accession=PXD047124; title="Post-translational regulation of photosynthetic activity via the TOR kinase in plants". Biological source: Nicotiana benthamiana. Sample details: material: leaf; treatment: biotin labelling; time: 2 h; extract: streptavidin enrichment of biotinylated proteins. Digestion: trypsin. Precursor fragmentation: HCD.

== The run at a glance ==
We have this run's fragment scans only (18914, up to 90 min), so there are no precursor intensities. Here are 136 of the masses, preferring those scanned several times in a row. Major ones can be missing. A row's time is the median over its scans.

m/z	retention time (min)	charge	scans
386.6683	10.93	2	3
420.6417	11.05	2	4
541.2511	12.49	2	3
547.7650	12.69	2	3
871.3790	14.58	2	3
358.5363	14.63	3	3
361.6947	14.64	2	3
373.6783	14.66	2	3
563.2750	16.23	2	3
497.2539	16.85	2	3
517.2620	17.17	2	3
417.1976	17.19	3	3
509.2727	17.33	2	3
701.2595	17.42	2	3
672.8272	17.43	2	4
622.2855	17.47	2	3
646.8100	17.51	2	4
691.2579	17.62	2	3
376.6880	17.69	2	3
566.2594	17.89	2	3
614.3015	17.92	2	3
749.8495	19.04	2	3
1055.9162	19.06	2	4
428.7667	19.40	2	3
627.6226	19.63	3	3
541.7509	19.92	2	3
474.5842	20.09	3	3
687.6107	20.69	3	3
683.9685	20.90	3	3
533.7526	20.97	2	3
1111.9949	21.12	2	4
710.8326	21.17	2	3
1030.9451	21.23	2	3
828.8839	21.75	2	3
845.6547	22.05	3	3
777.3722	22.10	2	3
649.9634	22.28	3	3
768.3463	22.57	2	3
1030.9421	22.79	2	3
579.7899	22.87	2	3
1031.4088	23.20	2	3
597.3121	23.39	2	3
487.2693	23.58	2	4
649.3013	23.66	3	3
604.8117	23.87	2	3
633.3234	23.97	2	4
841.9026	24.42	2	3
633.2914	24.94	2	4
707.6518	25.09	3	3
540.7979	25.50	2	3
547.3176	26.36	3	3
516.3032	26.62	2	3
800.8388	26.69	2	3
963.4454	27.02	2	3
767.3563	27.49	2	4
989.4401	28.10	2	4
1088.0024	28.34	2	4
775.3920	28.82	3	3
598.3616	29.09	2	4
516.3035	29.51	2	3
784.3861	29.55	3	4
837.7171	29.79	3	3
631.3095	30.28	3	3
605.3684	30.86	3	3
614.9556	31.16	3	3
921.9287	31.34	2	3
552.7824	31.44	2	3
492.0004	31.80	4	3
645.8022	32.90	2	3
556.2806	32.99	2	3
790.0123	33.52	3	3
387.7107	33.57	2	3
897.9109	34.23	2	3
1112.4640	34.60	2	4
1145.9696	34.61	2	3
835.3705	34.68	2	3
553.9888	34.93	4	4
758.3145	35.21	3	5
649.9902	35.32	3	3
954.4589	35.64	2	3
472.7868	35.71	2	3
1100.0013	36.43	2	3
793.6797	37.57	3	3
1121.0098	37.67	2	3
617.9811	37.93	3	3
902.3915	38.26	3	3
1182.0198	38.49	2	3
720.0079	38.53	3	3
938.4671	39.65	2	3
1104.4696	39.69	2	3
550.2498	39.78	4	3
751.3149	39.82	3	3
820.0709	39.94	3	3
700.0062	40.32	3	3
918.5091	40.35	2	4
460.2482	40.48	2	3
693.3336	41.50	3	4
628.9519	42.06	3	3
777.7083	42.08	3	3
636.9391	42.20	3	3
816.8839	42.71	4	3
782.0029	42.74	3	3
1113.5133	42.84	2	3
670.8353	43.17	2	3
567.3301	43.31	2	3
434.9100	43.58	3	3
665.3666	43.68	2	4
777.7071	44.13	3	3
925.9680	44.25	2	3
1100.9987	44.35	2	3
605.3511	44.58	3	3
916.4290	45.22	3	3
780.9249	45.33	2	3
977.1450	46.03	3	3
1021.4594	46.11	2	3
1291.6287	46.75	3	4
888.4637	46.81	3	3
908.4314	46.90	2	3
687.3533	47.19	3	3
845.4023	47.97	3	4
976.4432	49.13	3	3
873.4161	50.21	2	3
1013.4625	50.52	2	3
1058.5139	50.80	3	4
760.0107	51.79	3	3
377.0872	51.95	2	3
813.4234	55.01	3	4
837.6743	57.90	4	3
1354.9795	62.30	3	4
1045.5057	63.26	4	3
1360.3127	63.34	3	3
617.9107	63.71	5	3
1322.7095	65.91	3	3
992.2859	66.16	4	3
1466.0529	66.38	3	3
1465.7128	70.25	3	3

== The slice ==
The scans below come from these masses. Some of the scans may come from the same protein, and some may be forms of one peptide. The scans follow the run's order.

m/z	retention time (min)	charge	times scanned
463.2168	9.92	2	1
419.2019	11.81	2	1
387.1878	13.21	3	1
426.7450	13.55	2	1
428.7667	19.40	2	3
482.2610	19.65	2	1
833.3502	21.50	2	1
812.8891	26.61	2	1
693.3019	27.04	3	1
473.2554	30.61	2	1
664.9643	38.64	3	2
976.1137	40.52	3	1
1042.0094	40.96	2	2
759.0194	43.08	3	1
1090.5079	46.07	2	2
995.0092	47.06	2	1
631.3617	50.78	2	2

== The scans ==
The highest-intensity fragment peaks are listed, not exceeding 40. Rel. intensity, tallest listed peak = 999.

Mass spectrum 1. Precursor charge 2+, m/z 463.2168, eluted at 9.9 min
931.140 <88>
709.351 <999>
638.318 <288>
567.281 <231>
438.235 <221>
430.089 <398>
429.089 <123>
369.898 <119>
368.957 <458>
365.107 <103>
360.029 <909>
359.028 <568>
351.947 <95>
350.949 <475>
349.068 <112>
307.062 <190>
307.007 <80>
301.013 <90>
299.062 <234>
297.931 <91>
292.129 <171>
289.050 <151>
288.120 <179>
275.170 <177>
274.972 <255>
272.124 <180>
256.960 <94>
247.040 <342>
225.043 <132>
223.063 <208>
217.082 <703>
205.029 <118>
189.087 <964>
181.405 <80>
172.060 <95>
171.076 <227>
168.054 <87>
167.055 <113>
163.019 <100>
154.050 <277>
Peptide matches:
- SEAAEYQK (confidence 99%)
Protein: 40S ribosomal protein S6 (LOC104229156, A0A1U7WRW2, Nicotiana sylvestris)
Assigned peaks: 275.170 = y2, 438.235 = y3, 567.281 = y4, 638.318 = y5, 709.351 = y6, 217.082 = b2, 288.120 = b3, 189.087 = a2, 272.124 = internal EAA

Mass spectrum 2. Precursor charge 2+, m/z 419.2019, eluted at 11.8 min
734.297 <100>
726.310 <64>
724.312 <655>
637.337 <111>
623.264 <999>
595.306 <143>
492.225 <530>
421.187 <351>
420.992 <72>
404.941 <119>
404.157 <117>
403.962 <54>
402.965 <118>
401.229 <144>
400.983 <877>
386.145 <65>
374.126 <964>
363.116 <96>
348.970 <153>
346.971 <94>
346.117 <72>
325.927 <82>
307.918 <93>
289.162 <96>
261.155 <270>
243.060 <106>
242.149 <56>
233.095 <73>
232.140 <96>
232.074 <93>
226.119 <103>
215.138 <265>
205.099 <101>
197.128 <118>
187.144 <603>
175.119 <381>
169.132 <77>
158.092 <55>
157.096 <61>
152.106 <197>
Peptide matches:
- LTMAC(cam)NK (confidence 95%)
Protein: Filaggrin-2 (FLG2, Q5D862, Homo sapiens), a common contaminant
Assigned peaks: 261.155 = y2, 421.187 = y3, 492.225 = y4, 623.264 = y5, 724.312 = y6, 215.138 = b2, 404.157 = y3-NH3, 197.128 = b2-H2O, 187.144 = a2, 205.099 = internal TM-CO, 232.074 = internal AC(cam), 233.095 = internal TM, 346.117 = internal AC(cam)N, 363.116 = internal MAC(cam)

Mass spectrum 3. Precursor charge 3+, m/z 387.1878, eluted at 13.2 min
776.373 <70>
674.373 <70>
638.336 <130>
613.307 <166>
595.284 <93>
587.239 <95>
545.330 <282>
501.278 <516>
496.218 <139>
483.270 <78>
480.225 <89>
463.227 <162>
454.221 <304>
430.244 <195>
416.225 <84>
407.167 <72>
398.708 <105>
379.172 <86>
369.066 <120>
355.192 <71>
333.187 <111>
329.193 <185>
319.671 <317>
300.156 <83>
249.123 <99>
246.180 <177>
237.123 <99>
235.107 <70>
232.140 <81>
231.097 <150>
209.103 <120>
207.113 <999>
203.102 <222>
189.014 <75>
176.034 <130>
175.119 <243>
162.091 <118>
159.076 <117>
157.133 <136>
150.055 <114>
Peptide matches:
- SFESAHATPGR (confidence 99%)
Protein: RPM1-interacting protein 4 (RIN4, A0A1P8SF00, Nicotiana benthamiana)
Assigned peaks: 175.119 = y1, 232.140 = y2, 329.193 = y3, 430.244 = y4, 501.278 = y5, 638.336 = y6, 319.671 = y6++, 355.192 = y7++, 398.708 = y8++, 463.227 = y9++, 235.107 = b2, 483.270 = y5-H2O, 454.221 = y9-H2O++, 207.113 = a2, 159.076 = internal SA, 209.103 = internal AH

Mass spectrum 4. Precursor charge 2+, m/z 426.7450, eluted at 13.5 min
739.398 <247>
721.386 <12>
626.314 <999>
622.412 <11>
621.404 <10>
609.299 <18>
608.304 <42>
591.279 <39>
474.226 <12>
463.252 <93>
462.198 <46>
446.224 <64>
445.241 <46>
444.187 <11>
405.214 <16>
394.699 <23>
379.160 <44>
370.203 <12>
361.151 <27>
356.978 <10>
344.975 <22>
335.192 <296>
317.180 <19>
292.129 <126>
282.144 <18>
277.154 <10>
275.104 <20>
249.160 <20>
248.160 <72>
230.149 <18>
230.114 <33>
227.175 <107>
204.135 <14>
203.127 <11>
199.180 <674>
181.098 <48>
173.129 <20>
Peptide matches:
- LIYQSTK (confidence 98%)
Protein: Large ribosomal subunit protein eL34 (RPL34, P41098, Nicotiana tabacum)
Assigned peaks: 248.160 = y2, 335.192 = y3, 463.252 = y4, 626.314 = y5, 739.398 = y6, 370.203 = y6++, 227.175 = b2, 230.149 = y2-H2O, 317.180 = y3-H2O, 445.241 = y4-H2O, 446.224 = y4-NH3, 608.304 = y5-H2O, 721.386 = y6-H2O, 199.180 = a2, 249.160 = internal IY-CO, 277.154 = internal IY, 292.129 = internal YQ, 361.151 = internal YQS-H2O, 379.160 = internal YQS, 405.214 = internal IYQ

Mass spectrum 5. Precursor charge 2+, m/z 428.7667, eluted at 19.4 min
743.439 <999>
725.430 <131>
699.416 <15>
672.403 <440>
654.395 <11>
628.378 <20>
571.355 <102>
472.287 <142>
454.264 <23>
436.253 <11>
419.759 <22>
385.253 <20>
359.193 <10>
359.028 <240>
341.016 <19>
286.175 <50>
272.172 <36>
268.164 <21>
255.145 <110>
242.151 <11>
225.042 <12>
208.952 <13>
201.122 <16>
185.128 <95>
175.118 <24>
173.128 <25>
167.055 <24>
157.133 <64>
Peptide matches:
- IAGLDVLR (confidence 65%)
Protein: a variant or close relative of Stromal 70 kDa heat shock-related protein, chloroplastic (LOC104225008, A0A1U7W8V2, Nicotiana sylvestris), if the peptide is right
Assigned peaks: 175.118 = y1, 672.403 = y6, 743.439 = y7, 185.128 = b2, 242.151 = b3, 654.395 = y6-H2O, 725.430 = y7-H2O, 157.133 = a2, 419.759 = parent-H2O++

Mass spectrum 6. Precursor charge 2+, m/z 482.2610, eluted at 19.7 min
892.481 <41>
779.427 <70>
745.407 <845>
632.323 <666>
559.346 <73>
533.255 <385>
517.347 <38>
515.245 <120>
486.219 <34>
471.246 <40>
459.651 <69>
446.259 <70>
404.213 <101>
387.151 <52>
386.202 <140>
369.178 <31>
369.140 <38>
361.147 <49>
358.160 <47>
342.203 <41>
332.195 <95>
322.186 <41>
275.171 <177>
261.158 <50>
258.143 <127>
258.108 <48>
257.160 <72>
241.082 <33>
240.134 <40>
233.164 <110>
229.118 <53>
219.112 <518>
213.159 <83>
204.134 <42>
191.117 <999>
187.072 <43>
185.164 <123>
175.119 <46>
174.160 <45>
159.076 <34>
Peptide matches:
- AFLVEEQK (confidence 99%)
Protein: Large ribosomal subunit protein eL34 (RPL34, P41098, Nicotiana tabacum)
Assigned peaks: 275.171 = y2, 404.213 = y3, 533.255 = y4, 632.323 = y5, 745.407 = y6, 892.481 = y7, 219.112 = b2, 332.195 = b3, 257.160 = y2-H2O, 258.143 = y2-NH3, 386.202 = y3-H2O, 515.245 = y4-H2O, 191.117 = a2, 185.164 = internal LV-CO, 213.159 = internal LV, 229.118 = internal VE, 233.164 = internal FL-CO, 258.108 = internal EQ, 261.158 = internal FL, 342.203 = internal LVE, 358.160 = internal VEE, 369.140 = internal EEQ-H2O, 387.151 = internal EEQ, 471.246 = internal LVEE, 486.219 = internal VEEQ

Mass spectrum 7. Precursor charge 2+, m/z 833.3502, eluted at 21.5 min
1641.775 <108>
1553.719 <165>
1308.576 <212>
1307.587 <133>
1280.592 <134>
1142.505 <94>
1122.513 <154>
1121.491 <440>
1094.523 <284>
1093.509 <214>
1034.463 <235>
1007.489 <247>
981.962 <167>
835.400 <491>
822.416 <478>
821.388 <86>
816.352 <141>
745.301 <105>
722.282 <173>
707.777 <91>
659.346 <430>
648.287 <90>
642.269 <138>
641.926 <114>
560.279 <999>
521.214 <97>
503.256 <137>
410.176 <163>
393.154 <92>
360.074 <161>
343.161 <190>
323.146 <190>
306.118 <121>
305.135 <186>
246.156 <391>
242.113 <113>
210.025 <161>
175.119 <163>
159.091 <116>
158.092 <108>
Peptide matches: unassigned

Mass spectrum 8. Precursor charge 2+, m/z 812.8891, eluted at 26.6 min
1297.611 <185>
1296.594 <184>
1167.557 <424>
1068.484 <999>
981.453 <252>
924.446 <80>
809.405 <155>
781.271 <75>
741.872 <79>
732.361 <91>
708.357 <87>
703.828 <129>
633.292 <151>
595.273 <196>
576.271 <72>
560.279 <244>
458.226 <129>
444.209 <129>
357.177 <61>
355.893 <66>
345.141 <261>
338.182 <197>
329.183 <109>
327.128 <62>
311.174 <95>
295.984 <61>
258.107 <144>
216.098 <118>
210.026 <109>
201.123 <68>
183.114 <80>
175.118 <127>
Peptide matches:
- ISQEVSGDTLGDEFK (confidence 75%)
Assigned peaks: 595.273 = y5, 708.357 = y6, 809.405 = y7, 981.453 = y9, 1068.484 = y10, 1167.557 = y11, 1296.594 = y12, 201.123 = b2, 329.183 = b3, 458.226 = b4, 703.828 = y13-H2O++, 183.114 = b2-H2O, 311.174 = b3-H2O, 216.098 = internal SQ, 258.107 = internal QE, 327.128 = internal SQE-H2O, 345.141 = internal SQE, 357.177 = internal QEV, 444.209 = internal SQEV

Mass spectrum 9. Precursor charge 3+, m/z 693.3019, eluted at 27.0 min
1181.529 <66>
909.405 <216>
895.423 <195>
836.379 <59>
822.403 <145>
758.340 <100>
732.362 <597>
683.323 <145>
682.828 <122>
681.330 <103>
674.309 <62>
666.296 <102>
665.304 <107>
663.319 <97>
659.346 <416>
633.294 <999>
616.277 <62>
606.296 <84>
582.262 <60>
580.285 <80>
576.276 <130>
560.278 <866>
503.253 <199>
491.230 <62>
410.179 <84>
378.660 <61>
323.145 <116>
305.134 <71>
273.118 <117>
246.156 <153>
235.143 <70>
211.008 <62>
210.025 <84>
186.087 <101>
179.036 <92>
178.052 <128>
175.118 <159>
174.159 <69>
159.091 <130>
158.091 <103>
Peptide matches: unknown

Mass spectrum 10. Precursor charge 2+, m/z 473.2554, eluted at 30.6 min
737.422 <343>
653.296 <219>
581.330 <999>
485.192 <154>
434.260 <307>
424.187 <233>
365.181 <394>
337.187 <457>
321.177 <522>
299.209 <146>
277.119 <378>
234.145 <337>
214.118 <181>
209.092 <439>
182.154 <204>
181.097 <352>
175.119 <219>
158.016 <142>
Peptide matches:
- (pyro)-QPGVFLSSK (confidence 99%)
Protein: 40S ribosomal protein S11 (LOC104216457, A0A1U7VEL4, Nicotiana sylvestris)
Assigned peaks: 234.145 = y2, 321.177 = y3, 434.260 = y4, 581.330 = y5, 737.422 = y7, 209.092 = b2, 365.181 = b4, 181.097 = a2, 337.187 = a4

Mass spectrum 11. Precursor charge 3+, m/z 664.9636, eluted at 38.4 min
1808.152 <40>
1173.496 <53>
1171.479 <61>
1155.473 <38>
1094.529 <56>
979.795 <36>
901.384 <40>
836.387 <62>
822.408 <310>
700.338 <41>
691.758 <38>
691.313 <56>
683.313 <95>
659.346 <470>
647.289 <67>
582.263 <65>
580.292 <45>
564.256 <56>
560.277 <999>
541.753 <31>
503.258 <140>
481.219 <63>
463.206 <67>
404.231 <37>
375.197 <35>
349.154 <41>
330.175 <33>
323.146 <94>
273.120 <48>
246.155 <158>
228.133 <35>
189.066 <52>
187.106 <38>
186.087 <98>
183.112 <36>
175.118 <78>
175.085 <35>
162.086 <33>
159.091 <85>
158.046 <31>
Peptide matches: unassigned

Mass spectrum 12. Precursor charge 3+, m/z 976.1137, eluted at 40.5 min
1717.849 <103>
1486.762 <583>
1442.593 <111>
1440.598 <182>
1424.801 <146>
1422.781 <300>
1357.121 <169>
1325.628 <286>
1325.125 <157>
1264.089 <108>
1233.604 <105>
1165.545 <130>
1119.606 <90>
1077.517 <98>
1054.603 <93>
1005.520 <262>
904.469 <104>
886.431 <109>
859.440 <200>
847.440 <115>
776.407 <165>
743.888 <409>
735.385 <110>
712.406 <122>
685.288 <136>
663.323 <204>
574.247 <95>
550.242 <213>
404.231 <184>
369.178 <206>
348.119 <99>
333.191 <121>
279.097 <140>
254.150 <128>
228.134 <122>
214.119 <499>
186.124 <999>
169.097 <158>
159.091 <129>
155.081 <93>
Peptide matches: unknown

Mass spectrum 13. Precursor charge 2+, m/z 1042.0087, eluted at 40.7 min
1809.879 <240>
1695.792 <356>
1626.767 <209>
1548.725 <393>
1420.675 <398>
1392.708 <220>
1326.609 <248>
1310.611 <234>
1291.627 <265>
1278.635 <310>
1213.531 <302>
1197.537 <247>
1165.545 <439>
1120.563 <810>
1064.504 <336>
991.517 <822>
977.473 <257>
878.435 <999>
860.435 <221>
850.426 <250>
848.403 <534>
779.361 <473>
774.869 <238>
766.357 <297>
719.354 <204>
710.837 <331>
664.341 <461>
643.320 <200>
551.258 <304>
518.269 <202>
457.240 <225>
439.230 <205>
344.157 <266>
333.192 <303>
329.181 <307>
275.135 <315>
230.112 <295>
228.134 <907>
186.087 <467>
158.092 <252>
Peptide matches: none found

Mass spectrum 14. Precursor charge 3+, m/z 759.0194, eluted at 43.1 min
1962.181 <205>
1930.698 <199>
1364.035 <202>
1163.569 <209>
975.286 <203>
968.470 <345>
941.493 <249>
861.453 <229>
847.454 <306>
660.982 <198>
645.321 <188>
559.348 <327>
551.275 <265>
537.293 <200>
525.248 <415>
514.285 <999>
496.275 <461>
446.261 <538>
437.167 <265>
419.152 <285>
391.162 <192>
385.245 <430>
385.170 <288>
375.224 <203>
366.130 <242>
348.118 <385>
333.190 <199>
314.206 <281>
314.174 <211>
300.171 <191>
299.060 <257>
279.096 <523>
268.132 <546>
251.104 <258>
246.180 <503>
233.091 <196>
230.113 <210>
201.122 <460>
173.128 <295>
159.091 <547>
Peptide matches: unidentified

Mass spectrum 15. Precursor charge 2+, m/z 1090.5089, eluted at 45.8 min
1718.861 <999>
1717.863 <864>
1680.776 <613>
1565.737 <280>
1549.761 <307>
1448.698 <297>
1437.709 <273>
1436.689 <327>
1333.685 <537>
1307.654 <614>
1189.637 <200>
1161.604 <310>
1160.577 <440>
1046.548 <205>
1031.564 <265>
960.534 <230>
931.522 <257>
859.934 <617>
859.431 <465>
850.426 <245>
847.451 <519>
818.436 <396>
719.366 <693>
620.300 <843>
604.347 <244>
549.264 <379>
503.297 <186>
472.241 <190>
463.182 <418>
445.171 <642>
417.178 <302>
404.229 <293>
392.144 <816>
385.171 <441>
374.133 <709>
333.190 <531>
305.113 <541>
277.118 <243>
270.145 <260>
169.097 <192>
Peptide matches:
- GIDDVDEEFNDLVVASEASR (confidence 90%)
Protein: Sugar carrier protein C-like (LOC104237949, A0A1U7XVK1, Nicotiana sylvestris)
Assigned peaks: 333.190 = y3, 549.264 = y5, 620.300 = y6, 719.366 = y7, 818.436 = y8, 931.522 = y9, 1046.548 = y10, 1160.577 = y11, 1307.654 = y12, 1436.689 = y13, 1565.737 = y14, 1680.776 = y15

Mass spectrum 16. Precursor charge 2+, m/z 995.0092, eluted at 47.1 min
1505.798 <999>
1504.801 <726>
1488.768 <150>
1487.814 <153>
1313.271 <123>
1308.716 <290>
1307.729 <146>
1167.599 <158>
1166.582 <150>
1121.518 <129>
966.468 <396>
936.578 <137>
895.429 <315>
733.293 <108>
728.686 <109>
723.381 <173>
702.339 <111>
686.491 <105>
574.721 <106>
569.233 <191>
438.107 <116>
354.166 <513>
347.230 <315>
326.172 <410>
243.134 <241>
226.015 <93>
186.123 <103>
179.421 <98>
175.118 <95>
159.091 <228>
Peptide matches: none found

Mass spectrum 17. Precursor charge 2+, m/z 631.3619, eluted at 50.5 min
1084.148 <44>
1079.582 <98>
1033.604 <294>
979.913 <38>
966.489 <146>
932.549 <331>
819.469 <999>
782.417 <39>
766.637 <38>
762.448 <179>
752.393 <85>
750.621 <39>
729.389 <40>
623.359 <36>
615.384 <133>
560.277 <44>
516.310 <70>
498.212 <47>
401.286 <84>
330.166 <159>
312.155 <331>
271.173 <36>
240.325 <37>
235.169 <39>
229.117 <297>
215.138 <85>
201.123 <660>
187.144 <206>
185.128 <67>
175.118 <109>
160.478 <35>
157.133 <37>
Peptide matches:
- DITLGFVDLLR (confidence 99%)
Protein: Ribulose bisphosphate carboxylase large chain (rbcL, Q3C1J4, Nicotiana sylvestris)
Assigned peaks: 175.118 = y1, 401.286 = y3, 516.310 = y4, 615.384 = y5, 762.448 = y6, 819.469 = y7, 932.549 = y8, 1033.604 = y9, 229.117 = b2, 330.166 = b3, 271.173 = y2-NH3, 312.155 = b3-H2O, 201.123 = a2, 187.144 = internal IT-CO, 215.138 = internal IT

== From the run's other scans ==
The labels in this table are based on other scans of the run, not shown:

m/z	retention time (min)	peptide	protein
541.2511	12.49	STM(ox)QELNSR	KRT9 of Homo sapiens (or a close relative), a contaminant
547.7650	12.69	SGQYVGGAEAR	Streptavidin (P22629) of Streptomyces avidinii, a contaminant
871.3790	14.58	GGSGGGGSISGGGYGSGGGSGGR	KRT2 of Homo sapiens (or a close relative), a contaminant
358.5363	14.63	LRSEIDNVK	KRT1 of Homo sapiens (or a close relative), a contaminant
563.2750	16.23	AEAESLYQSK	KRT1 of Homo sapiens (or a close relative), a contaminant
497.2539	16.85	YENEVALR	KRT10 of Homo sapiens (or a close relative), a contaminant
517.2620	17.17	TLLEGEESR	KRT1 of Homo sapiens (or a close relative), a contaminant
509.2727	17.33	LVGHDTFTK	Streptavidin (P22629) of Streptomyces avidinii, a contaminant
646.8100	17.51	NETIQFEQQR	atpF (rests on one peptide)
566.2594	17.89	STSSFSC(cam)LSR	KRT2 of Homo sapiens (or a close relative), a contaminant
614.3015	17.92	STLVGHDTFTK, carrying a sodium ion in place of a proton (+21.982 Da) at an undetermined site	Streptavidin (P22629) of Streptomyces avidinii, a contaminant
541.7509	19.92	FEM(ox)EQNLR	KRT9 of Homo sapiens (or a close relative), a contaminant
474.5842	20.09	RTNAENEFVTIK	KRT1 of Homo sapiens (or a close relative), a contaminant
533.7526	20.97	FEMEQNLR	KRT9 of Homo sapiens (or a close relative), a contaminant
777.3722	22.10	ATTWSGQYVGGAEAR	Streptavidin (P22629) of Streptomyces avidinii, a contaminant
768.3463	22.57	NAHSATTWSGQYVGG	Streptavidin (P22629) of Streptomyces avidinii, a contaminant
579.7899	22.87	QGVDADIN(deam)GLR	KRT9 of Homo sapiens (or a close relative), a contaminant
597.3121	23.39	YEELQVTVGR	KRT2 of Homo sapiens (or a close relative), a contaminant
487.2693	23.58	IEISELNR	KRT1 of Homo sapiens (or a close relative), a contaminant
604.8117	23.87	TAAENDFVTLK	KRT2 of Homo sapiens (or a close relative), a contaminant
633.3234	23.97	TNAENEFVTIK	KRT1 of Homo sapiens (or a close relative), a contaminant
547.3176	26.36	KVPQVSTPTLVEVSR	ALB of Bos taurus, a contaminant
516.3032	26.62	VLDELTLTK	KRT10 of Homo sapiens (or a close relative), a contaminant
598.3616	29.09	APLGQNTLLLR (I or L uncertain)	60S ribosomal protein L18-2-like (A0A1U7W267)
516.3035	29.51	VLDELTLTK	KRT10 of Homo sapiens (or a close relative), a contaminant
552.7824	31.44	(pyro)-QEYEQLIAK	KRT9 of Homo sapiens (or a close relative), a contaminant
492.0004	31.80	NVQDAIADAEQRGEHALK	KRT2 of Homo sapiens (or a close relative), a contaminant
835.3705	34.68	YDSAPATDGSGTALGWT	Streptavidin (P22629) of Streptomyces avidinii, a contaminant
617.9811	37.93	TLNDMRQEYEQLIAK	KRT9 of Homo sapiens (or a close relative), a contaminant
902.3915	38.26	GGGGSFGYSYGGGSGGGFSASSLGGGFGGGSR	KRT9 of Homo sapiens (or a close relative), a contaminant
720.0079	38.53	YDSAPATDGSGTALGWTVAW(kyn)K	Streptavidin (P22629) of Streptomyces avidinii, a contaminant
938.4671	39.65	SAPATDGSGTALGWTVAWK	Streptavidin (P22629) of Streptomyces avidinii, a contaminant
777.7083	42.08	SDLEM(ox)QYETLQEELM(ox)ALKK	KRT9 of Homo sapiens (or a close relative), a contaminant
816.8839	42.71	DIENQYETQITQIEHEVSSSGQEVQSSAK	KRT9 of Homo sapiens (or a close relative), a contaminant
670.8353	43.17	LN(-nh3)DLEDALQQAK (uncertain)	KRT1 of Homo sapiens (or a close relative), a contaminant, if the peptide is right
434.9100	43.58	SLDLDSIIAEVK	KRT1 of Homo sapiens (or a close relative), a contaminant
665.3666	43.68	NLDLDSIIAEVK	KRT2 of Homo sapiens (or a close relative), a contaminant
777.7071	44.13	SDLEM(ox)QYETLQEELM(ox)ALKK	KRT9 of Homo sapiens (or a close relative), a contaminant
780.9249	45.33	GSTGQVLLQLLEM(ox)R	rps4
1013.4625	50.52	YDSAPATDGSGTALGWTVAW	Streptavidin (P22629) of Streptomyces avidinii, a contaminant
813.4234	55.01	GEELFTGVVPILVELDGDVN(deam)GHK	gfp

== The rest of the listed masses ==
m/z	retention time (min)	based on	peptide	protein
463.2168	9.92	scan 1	SEAAEYQK	40S ribosomal protein S6 (A0A1U7WRW2)
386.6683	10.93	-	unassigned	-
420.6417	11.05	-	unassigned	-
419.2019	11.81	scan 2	LTMAC(cam)NK	FLG2 of Homo sapiens, a contaminant
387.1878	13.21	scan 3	SFESAHATPGR	RIN4
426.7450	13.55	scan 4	LIYQSTK	RPL34
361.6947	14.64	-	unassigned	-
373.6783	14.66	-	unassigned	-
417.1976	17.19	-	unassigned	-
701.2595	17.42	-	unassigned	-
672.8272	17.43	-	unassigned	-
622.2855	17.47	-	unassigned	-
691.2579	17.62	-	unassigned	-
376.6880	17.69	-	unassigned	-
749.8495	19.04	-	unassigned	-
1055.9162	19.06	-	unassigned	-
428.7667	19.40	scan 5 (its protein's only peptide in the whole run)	IAGLDVLR (uncertain)	a variant or close relative of Stromal 70 kDa heat shock-related protein, chloroplastic (A0A1U7W8V2), if the peptide is right (rests on one peptide)
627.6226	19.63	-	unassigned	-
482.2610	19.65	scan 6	AFLVEEQK	RPL34
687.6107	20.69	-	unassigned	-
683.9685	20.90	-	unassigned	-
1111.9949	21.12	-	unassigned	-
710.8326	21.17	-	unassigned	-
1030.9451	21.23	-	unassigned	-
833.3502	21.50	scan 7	unassigned	-
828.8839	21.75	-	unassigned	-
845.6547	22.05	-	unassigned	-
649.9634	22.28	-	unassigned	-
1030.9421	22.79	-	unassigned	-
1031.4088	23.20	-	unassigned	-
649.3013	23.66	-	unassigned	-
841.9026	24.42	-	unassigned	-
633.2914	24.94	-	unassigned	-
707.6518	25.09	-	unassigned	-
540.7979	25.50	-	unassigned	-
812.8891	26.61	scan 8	ISQEVSGDTLGDEFK (uncertain)	-
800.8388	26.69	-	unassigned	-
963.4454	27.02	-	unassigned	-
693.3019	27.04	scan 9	unassigned	-
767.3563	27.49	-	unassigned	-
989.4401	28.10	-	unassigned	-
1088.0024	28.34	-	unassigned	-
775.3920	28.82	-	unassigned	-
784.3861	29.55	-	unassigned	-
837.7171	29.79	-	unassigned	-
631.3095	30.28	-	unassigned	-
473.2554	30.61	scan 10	(pyro)-QPGVFLSSK	40S ribosomal protein S11 (A0A1U7VEL4)
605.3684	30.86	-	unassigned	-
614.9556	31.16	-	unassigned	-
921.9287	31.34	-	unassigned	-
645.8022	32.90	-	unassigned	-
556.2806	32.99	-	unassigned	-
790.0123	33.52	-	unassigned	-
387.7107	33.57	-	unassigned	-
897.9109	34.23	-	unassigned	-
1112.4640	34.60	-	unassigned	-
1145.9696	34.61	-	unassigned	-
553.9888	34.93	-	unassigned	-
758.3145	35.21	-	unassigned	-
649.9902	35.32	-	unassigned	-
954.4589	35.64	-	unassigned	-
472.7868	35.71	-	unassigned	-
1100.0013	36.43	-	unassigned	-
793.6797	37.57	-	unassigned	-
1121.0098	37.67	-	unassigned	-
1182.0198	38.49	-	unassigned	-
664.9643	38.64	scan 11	unassigned	-
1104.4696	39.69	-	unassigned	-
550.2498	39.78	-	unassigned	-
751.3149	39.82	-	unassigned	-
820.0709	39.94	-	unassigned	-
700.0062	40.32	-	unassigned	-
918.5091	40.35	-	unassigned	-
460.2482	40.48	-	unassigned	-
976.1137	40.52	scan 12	unassigned	-
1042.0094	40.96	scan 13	unassigned	-
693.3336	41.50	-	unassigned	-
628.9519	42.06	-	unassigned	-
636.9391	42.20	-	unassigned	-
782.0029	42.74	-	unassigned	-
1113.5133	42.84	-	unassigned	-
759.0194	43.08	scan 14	unassigned	-
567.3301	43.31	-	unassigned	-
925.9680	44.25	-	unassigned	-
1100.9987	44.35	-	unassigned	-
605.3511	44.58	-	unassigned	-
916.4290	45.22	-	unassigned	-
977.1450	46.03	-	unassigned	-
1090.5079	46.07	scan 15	GIDDVDEEFNDLVVASEASR	Sugar carrier protein C-like (A0A1U7XVK1)
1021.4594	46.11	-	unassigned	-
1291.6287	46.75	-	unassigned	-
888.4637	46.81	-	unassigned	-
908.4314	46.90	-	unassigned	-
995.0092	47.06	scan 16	unassigned	-
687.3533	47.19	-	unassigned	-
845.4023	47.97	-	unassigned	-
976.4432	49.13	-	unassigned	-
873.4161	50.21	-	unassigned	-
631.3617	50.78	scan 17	DITLGFVDLLR	rbcL
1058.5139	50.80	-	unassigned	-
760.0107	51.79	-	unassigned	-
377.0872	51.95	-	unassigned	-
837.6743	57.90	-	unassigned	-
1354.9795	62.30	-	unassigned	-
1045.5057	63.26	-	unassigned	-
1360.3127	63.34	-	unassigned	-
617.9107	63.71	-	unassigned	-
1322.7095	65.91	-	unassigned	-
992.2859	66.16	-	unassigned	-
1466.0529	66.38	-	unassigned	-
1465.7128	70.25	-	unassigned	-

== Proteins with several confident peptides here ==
- Scans 4 and 6: 2 peptides of Large ribosomal subunit protein eL34 (RPL34, P41098, Nicotiana tabacum). These scans cover residues 30-36 and 94-101 of its 120 residues.